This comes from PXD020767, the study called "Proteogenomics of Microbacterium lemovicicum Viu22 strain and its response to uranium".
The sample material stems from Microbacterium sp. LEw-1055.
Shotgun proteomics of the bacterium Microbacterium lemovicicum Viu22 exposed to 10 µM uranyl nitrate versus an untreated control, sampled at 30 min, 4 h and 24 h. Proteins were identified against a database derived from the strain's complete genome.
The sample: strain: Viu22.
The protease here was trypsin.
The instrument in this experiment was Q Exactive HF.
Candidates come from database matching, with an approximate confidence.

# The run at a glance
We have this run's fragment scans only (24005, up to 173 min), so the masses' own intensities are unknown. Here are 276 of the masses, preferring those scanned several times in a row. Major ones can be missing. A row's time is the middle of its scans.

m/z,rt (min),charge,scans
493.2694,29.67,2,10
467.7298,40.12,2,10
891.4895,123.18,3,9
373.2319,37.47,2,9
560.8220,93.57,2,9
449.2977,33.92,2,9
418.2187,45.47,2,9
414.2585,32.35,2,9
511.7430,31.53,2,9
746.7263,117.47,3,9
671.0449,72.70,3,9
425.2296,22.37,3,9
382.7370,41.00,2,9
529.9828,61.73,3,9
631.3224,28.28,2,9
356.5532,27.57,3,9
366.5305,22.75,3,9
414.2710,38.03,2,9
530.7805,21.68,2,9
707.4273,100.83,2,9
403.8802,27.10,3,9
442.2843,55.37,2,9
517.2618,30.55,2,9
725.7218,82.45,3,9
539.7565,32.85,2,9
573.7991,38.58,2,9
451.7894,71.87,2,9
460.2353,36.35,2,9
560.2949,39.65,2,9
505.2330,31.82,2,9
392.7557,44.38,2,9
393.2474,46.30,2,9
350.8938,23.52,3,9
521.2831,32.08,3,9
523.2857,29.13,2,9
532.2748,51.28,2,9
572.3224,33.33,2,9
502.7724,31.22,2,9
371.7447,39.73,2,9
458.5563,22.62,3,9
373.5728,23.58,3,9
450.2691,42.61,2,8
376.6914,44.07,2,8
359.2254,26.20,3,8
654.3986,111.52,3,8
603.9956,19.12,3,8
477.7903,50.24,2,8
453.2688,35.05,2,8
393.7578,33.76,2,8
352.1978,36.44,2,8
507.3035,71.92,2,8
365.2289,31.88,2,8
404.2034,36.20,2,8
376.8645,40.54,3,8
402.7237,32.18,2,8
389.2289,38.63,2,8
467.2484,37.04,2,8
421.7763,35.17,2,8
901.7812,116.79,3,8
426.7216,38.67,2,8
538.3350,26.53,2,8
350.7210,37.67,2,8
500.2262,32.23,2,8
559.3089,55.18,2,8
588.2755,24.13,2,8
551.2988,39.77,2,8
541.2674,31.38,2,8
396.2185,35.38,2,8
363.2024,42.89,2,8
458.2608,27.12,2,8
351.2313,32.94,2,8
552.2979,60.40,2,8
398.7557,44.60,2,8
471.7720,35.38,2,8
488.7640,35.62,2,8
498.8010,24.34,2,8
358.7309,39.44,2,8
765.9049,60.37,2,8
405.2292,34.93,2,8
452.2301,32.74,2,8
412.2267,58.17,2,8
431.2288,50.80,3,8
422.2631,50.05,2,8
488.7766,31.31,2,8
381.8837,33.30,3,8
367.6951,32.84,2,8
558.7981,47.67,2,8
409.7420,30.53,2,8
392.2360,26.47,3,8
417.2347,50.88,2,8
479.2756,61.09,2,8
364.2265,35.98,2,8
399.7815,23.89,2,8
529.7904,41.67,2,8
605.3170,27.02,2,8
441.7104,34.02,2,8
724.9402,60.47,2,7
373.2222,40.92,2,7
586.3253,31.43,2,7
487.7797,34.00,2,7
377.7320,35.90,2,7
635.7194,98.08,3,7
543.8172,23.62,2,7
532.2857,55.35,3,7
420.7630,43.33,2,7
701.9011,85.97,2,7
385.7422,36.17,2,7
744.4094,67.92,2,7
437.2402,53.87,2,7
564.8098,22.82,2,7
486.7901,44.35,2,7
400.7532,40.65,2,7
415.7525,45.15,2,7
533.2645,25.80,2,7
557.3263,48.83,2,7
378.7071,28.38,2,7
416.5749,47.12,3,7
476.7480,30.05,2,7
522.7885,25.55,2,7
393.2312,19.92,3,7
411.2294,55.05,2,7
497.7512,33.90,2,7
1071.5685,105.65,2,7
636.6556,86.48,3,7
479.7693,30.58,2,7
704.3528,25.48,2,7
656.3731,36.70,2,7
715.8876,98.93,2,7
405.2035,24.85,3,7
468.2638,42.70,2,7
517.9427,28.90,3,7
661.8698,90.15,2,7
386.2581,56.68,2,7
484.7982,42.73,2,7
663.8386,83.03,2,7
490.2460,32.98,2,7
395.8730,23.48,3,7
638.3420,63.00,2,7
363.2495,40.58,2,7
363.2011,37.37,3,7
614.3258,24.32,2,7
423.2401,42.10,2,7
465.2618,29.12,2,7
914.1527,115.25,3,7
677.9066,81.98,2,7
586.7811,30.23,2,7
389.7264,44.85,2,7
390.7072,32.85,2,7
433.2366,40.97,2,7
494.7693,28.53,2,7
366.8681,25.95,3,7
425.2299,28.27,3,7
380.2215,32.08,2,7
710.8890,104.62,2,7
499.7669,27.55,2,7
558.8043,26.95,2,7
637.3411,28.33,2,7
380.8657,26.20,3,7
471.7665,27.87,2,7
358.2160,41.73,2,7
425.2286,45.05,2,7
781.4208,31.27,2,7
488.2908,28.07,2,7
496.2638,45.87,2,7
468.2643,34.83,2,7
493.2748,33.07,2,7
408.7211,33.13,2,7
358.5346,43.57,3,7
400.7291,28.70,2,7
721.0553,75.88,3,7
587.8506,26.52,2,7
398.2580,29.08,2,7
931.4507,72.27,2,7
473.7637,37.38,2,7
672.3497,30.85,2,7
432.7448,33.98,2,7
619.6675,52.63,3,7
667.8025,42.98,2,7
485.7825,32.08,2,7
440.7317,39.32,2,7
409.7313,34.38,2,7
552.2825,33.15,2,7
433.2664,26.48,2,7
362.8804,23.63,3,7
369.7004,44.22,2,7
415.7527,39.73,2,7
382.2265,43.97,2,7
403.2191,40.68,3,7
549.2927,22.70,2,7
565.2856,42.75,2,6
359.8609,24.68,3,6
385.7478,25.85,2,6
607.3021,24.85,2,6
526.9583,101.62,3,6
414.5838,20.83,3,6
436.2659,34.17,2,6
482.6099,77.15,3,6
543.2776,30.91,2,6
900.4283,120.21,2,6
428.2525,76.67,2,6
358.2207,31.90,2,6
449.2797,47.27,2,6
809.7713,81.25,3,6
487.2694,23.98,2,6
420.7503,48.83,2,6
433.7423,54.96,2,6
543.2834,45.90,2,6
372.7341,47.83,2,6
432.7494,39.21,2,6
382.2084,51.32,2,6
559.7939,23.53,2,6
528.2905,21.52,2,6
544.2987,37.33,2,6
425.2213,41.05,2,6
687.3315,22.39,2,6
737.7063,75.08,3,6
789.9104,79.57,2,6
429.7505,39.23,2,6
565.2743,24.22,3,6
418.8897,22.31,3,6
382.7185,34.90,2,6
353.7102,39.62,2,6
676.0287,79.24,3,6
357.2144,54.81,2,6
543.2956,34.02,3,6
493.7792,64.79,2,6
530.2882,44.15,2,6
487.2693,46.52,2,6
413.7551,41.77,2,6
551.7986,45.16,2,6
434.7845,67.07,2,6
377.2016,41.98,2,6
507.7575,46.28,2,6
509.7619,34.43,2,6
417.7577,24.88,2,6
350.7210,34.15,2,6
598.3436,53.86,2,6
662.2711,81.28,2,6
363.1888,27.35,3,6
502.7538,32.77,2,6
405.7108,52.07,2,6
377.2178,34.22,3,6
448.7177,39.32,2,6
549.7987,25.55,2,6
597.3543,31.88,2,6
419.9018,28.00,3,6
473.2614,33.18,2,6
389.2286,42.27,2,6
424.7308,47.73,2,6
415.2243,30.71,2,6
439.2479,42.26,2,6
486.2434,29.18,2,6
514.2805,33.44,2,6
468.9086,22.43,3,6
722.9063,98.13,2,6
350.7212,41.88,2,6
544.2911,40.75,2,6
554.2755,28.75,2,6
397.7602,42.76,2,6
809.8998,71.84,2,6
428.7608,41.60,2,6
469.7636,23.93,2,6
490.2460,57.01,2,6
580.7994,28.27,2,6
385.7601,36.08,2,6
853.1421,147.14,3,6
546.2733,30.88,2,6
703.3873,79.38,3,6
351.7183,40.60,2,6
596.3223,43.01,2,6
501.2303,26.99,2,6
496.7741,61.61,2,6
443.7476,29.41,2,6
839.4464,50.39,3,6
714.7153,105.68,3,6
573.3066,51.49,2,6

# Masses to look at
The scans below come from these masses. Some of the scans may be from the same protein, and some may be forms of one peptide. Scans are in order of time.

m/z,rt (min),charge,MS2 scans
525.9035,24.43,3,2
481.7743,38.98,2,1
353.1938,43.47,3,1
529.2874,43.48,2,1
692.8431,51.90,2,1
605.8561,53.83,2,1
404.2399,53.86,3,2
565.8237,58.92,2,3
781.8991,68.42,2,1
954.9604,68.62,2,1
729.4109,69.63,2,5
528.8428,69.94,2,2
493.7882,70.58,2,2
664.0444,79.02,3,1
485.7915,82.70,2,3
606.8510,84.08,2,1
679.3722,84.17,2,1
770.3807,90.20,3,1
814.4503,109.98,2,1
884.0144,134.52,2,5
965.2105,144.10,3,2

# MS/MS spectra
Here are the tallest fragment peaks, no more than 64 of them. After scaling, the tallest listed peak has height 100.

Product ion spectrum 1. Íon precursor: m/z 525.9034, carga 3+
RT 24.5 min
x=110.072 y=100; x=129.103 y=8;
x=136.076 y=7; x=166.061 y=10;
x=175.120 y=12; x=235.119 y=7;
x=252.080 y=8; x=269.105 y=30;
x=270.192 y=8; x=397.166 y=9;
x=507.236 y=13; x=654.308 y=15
Assigned peaks: {"imm(H)": 110.07, "imm(Y)": 136.08, "y1": 175.12, "int PH": 235.12, "b2": 269.11, "b3": 397.17, "y5": 507.24, "y6": 654.31}
Match: MHQYPHQFSGGMR
Reliability: probable

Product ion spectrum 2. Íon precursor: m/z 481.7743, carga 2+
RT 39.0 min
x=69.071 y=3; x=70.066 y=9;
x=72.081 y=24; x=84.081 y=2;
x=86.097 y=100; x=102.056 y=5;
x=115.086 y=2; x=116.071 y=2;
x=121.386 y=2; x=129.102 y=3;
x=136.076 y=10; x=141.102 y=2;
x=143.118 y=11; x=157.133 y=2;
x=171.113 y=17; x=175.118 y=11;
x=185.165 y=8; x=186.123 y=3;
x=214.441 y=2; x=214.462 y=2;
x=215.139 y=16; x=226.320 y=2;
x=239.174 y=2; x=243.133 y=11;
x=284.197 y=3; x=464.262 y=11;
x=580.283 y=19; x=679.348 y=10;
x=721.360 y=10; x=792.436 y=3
Assigned peaks: {"imm(V)": 72.08, "imm(L/I)": 86.10, "imm(Y)": 136.08, "a2": 143.12, "b2": 171.11, "y1": 175.12, "b3": 284.20, "y5": 580.28, "y6": 679.35, "y7": 792.44}
Match: VAIVGANYR
Reliability: likely

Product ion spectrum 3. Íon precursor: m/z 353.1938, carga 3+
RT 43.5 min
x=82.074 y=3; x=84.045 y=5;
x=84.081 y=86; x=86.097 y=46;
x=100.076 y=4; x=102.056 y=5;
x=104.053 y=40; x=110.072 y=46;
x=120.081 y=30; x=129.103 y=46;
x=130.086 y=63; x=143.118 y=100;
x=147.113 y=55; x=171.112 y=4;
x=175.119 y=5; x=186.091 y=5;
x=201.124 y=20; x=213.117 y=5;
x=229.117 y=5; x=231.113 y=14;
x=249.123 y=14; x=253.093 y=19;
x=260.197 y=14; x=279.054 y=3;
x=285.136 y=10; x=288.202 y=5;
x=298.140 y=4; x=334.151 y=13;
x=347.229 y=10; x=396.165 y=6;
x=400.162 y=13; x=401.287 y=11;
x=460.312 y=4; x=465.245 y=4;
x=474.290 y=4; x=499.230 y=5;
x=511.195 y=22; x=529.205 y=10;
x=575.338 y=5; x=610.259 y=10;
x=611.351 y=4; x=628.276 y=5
Assigned peaks: {"imm(E-H2O)": 84.05, "imm(K-NH3)": 84.08, "imm(L/I)": 86.10, "imm(E)": 102.06, "imm(H)": 110.07, "imm(F)": 120.08, "y1-H2O": 129.10, "y1-NH3": 130.09, "a2": 143.12, "y1": 147.11, "b2": 171.11, "int VE-CO": 201.12, "int VE": 229.12, "int HD": 253.09, "y2": 260.20, "int FH": 285.14, "int FHD": 400.16, "int HDVL": 465.25, "y4": 474.29, "int FHDV": 499.23, "int EFHD": 529.21, "y5": 611.35}
Match: AVEFHDVLK
Reliability: confident

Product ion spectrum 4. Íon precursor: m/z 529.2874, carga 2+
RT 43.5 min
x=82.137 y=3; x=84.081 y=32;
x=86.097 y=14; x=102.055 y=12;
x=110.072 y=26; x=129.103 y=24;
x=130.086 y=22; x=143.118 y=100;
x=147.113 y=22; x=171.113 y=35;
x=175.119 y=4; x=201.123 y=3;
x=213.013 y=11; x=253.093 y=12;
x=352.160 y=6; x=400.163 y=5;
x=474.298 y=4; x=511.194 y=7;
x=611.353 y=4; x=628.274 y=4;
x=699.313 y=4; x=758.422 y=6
The same neutral mass as scan 3, in a different charge state and at about the same time. The peaks in common include that scan's b2, y1, y4 and y5.
Assigned peaks: {"imm(K-NH3)": 84.08, "imm(L/I)": 86.10, "imm(E)": 102.06, "imm(H)": 110.07, "y1-H2O": 129.10, "y1-NH3": 130.09, "a2": 143.12, "y1": 147.11, "b2": 171.11, "int HD": 253.09, "int HDV": 352.16, "int FHD": 400.16, "y4": 474.30, "y5": 611.35, "b6": 699.31, "y6": 758.42}
Match: AVEFHDVLK
Reliability: confident

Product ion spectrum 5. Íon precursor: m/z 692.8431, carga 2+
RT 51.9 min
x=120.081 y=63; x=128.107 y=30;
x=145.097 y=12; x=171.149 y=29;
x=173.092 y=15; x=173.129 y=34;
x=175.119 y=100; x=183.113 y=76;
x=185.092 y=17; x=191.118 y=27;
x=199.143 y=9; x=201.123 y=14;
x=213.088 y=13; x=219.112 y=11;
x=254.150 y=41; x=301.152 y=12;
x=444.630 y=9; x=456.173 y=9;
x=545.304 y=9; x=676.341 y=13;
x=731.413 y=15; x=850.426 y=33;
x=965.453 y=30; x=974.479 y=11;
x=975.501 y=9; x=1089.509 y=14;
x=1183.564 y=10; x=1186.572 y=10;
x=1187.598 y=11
Assigned peaks: nothing assigned
Match: unassigned

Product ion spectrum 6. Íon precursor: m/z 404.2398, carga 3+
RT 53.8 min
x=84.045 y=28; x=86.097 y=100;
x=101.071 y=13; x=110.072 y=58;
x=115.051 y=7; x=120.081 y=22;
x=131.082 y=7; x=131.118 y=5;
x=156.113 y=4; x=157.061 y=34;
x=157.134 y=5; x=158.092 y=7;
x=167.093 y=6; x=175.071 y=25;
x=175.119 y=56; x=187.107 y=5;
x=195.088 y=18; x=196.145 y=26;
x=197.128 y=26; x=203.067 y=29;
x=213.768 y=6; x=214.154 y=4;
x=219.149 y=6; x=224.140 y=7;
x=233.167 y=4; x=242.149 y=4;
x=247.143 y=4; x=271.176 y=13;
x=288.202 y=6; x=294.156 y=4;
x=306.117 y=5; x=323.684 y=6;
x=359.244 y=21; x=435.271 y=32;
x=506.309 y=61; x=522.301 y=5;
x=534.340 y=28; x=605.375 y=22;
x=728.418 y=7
Assigned peaks: {"imm(Q-NH3)": 84.05, "imm(L/I)": 86.10, "a1": 101.07, "imm(H)": 110.07, "imm(F)": 120.08, "y1-NH3": 158.09, "int GH-CO": 167.09, "y1": 175.12, "int GH": 195.09, "a2": 214.15, "int VF-CO": 219.15, "b2-H2O": 224.14, "b2": 242.15, "int VF": 247.14, "y2-NH3": 271.18, "y2": 288.20, "int GHV": 294.16, "y3": 435.27, "b5-H2O": 522.30, "y4": 534.34, "y6": 728.42}
Match: QLLQGHVFLR
Reliability: confident

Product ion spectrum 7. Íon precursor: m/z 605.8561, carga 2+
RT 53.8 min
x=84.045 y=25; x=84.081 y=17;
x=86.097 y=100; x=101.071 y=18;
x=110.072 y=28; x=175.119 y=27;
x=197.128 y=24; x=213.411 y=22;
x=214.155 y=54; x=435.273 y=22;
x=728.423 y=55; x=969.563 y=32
Same neutral mass as scan 6, in a different charge state and at about the same time. The peaks in common include scan 6's y1, y3 and y6.
Assigned peaks: {"imm(Q-NH3)": 84.05, "imm(L/I)": 86.10, "a1": 101.07, "imm(H)": 110.07, "y1": 175.12, "a2": 214.16, "y3": 435.27, "y6": 728.42, "y8": 969.56}
Match: QLLQGHVFLR
Reliability: probable

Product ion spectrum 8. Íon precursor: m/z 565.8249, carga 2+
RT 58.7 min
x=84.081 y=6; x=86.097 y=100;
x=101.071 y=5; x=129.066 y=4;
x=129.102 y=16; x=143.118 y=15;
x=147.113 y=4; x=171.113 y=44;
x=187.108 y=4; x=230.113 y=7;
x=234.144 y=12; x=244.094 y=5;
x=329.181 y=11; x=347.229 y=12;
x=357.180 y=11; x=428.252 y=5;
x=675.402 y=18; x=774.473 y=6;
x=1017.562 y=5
Assigned peaks: {"imm(K-NH3)": 84.08, "imm(L/I)": 86.10, "imm(Q)": 101.07, "int GA": 129.07, "y1-H2O": 129.10, "a2": 143.12, "y1": 147.11, "b2": 171.11, "int TQ": 230.11, "y2": 234.14, "int GAD": 244.09, "a4": 329.18, "y3": 347.23, "b4": 357.18, "int VTQV": 428.25, "y6": 675.40, "y7": 774.47, "y10": 1017.56}
Match: LGADVTQVLSK
Reliability: confident

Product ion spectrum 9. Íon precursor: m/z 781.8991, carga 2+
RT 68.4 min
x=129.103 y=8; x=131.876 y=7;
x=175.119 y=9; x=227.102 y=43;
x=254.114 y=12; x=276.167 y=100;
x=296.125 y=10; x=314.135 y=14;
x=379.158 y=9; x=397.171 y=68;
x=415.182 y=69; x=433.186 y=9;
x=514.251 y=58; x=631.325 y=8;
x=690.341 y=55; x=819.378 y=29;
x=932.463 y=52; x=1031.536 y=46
Assigned peaks: {"y1": 175.12, "b2-H2O": 227.10, "y2": 276.17, "b3-H2O": 314.14, "b4-H2O": 415.18, "b4": 433.19, "b5-H2O": 514.25, "b6": 631.33, "y6": 690.34, "y7": 819.38, "y8": 932.46, "y9": 1031.54}
Match: [+42.0106]-TTSTVVIEPTTDTR
Reliability: possible
Other contenders: [+42.0106]-TTSTVVLEPTTDTR [possible]

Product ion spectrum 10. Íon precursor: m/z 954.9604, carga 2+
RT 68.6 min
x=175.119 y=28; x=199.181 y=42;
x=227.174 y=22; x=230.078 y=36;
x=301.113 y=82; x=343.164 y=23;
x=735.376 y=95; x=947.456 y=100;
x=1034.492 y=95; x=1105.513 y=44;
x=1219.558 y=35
Assigned peaks: {"y1": 175.12, "a2": 199.18, "b2": 227.17, "int ND": 230.08, "int NDA": 301.11, "y7": 735.38, "y9": 947.46, "y10": 1034.49, "y11": 1105.51, "y12": 1219.56}
Match: IINDAYNASPDSMSAALR
Reliability: probable

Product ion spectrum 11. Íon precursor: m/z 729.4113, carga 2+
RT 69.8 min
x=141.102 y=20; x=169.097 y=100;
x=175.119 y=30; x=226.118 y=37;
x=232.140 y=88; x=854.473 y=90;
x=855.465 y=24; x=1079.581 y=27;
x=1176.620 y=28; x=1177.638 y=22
Assigned peaks: {"a2": 141.10, "b2": 169.10, "y1": 175.12, "int PQ": 226.12, "y2": 232.14, "y8": 854.47, "y10": 1079.58}
Match: PALPPQPLSPLDGR
Reliability: probable

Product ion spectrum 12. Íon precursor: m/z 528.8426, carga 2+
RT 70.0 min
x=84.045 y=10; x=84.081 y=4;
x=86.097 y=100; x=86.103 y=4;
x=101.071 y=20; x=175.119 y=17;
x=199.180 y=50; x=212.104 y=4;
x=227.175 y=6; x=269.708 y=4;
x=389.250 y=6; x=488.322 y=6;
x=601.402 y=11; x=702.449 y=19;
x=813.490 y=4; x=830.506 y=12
Assigned peaks: {"imm(Q-NH3)": 84.05, "imm(L/I)": 86.10, "imm(Q)": 101.07, "y1": 175.12, "a2": 199.18, "b2": 227.18, "y3": 389.25, "y4": 488.32, "y5": 601.40, "y6": 702.45, "y7-NH3": 813.49, "y7": 830.51}
Match: LIQTLVTLR
Reliability: confident

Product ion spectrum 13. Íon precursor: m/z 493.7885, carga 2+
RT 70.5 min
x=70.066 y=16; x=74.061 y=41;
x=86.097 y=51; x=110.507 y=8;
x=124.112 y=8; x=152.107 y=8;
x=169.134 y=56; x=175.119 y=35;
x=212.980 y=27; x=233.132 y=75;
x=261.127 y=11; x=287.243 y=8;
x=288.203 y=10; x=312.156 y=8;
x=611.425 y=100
Assigned peaks: {"imm(P)": 70.07, "imm(L/I)": 86.10, "y1": 175.12, "a2": 233.13, "b2": 261.13, "y2": 288.20, "b3-CH4SO": 312.16, "y5": 611.43}
Match: M[+15.9949]IDPLLLR
Reliability: confident

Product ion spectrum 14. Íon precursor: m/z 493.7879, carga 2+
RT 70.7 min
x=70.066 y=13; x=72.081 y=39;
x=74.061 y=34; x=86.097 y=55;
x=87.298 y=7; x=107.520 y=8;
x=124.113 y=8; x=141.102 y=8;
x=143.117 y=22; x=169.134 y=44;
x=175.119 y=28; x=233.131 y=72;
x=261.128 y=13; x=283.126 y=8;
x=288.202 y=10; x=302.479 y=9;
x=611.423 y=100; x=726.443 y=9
The same precursor as scan 13 and at about the same time. Recurring here: scan 13's b2, y1, y2 and y5.
Assigned peaks: {"imm(P)": 70.07, "imm(L/I)": 86.10, "y1": 175.12, "a2": 233.13, "b2": 261.13, "y2": 288.20, "y5": 611.42, "y6": 726.44}
Match: M[+15.9949]IDPLLLR
Reliability: confident

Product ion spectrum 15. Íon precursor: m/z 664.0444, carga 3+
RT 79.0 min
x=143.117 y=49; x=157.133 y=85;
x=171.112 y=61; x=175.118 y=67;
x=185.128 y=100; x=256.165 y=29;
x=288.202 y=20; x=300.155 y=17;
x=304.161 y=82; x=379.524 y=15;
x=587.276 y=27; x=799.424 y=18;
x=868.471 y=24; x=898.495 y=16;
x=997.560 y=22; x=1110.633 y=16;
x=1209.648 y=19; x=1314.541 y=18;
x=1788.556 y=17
Assigned peaks: {"a2": 157.13, "y1": 175.12, "b2": 185.13, "b3": 256.17, "y2": 304.16, "y5": 587.28, "y7": 799.42, "y8": 898.50, "y9": 997.56}
Match: LAAASGSALHLVVVLPADER via the M+1 peak
Reliability: probable

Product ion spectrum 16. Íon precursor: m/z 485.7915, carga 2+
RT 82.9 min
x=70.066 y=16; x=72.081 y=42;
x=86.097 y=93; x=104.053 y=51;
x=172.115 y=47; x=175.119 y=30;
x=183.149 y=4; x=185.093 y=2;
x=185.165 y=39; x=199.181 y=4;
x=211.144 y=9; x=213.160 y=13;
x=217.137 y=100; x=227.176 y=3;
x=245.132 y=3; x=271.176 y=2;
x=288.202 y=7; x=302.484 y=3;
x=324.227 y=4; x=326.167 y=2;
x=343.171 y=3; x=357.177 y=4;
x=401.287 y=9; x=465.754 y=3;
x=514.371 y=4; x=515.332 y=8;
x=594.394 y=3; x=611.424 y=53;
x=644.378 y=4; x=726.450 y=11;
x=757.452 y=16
Compared with scan 14, the neutral mass is about 15.99 Da lighter. The peaks in common include that scan's y1, y2, y5 and y6. Shifted by that mass: that scan's b2 to 245.13.
Assigned peaks: {"imm(P)": 70.07, "imm(L/I)": 86.10, "imm(M)": 104.05, "y1": 175.12, "int PL-CO": 183.15, "int LL-CO": 199.18, "int PL": 211.14, "a2": 217.14, "int LL": 227.18, "b2": 245.13, "y2-NH3": 271.18, "y2": 288.20, "int PLL": 324.23, "y3": 401.29, "y4": 514.37, "y5-NH3": 594.39, "y5": 611.42, "y6": 726.45}
Match: MIDPLLLR
Reliability: confident

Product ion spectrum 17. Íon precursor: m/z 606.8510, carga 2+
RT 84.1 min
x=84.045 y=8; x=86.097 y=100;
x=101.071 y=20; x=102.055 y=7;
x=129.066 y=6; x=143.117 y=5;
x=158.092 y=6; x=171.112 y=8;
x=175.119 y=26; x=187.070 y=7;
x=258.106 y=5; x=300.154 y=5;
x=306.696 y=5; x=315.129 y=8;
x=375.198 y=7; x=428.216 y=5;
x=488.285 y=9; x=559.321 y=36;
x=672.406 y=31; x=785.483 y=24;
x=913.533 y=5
Assigned peaks: {"imm(E-H2O)": 84.05, "imm(L/I)": 86.10, "imm(Q)": 101.07, "imm(E)": 102.06, "a2": 143.12, "y1-NH3": 158.09, "b2": 171.11, "y1": 175.12, "int GE": 187.07, "int EQ": 258.11, "b3": 300.15, "int GEQ": 315.13, "y3": 375.20, "b4": 428.22, "y4": 488.29, "y5": 559.32, "y6": 672.41, "y7": 785.48, "y8": 913.53}
Match: IGEQLIALAER
Reliability: confident

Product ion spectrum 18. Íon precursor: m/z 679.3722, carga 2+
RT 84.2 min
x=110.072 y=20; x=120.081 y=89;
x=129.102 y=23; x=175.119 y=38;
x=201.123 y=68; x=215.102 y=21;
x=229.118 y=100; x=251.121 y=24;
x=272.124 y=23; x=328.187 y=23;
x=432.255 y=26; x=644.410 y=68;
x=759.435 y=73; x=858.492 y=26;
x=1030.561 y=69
Assigned peaks: {"y1": 175.12, "a2": 201.12, "int DV": 215.10, "b2": 229.12, "int DVG": 272.12, "b3": 328.19, "y4": 432.26, "y6": 644.41, "y7": 759.44, "y8": 858.49, "y10": 1030.56}
Match: LDVGDVDLVVASR
Reliability: confident

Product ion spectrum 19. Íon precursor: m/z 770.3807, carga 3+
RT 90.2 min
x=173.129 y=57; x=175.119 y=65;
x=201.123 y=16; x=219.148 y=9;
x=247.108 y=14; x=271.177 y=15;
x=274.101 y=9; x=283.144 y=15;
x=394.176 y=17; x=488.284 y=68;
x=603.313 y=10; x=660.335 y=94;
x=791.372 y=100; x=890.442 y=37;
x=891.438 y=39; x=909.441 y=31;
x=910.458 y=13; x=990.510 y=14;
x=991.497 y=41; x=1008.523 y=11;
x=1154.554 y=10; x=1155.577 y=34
Assigned peaks: {"a2": 173.13, "y1": 175.12, "b2": 201.12, "y2-NH3": 271.18, "y4": 488.28, "y5": 603.31, "y6": 660.34, "y7": 791.37, "y8": 890.44, "b9-H2O": 891.44, "b9": 909.44, "b10-H2O": 990.51, "y9": 991.50, "b10": 1008.52, "y10": 1154.55, "b11": 1155.58}
Match: VTGDLQHASVFYTVMGDEALR
Reliability: confident

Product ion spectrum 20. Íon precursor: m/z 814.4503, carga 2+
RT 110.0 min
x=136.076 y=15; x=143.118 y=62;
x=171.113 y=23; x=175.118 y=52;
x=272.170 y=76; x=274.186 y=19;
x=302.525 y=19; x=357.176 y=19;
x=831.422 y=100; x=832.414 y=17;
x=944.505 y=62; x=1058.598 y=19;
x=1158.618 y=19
Assigned peaks: {"a2": 143.12, "b2": 171.11, "y1": 175.12, "y2": 274.19, "b4": 357.18, "y7": 831.42, "y8": 944.51, "y10": 1158.62}
Match: GIADLTILGEEIEVR
Reliability: confident

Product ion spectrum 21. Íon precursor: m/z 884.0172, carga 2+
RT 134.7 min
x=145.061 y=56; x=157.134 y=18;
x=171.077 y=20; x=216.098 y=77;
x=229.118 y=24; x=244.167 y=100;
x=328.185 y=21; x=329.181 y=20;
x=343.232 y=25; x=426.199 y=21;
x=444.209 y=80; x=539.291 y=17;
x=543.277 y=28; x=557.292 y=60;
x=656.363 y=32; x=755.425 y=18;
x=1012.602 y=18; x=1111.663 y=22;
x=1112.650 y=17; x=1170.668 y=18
Assigned peaks: {"b2": 145.06, "b3": 216.10, "int ID": 229.12, "y2": 244.17, "int DLV": 328.19, "b4": 329.18, "y3": 343.23, "b5-H2O": 426.20, "b5": 444.21, "b6-H2O": 539.29, "b6": 557.29, "b7": 656.36, "b8": 755.43, "y10": 1012.60, "y11": 1111.66}
Match: SGAIDLVVIDSVAALVPK
Reliability: confident

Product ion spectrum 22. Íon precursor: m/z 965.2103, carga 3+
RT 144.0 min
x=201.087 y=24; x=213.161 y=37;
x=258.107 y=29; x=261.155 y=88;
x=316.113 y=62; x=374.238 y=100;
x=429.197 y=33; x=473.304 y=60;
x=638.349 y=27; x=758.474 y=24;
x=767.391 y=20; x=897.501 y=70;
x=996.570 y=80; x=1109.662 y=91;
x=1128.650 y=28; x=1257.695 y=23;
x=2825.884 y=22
Assigned peaks: {"int AE": 201.09, "b2": 213.16, "int QE": 258.11, "y2": 261.16, "int AED": 316.11, "y3": 374.24, "int IAED": 429.20, "y4": 473.30, "b6-NH3": 638.35, "y7": 758.47, "b7-NH3": 767.39, "b8": 897.50, "b9": 996.57, "b10": 1109.66, "y11": 1128.65, "y12": 1257.70}
Match: VIQEGKELVIIAEDVEGEALATLVLNK
Reliability: probable

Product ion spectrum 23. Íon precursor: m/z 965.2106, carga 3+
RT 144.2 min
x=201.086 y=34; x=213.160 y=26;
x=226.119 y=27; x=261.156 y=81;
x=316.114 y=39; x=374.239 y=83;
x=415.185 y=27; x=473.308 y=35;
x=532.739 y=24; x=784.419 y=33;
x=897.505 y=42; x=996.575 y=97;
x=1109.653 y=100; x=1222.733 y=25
The same precursor as scan 22 and at about the same time. The peaks in common include that scan's b2, b8, b9, b10, y2, y3 and y4.
Assigned peaks: {"int AE": 201.09, "b2": 213.16, "y2": 261.16, "int AED": 316.11, "y3": 374.24, "int AEDV": 415.19, "y4": 473.31, "b7": 784.42, "b8": 897.51, "b9": 996.58, "b10": 1109.65, "b11": 1222.73}
Match: VIQEGKELVIIAEDVEGEALATLVLNK
Reliability: probable

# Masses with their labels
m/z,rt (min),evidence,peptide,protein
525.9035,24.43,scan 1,MHQYPHQFSGGMR,-
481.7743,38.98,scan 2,VAIVGANYR (uncertain),-
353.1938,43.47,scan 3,AVEFHDVLK,-
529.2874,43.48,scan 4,AVEFHDVLK,-
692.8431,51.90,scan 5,no label,-
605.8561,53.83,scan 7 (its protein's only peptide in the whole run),QLLQGHVFLR,SseB protein N-terminal domain-containing protein (A0A4Y3QG75) (rests on one peptide)
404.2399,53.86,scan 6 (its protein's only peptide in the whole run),QLLQGHVFLR,SseB protein N-terminal domain-containing protein (A0A4Y3QG75) (rests on one peptide)
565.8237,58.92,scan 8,LGADVTQVLSK,-
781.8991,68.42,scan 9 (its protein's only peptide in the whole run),[+42.0106]-TTSTVVIEPTTDTR (I or L uncertain),Sugar ABC transporter permease (A0A4Y3QPJ8) (rests on one peptide)
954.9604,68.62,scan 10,IINDAYNASPDSMSAALR,-
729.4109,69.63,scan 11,PALPPQPLSPLDGR,-
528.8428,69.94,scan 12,LIQTLVTLR,-
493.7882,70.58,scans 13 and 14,M[+15.9949]IDPLLLR,-
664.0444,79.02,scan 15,LAAASGSALHLVVVLPADER via the M+1 peak,-
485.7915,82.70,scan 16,MIDPLLLR,-
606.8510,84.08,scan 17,IGEQLIALAER,-
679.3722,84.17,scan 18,LDVGDVDLVVASR,-
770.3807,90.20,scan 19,VTGDLQHASVFYTVMGDEALR,-
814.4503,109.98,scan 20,GIADLTILGEEIEVR,-
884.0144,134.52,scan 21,SGAIDLVVIDSVAALVPK,-
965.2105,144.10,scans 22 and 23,VIQEGKELVIIAEDVEGEALATLVLNK,-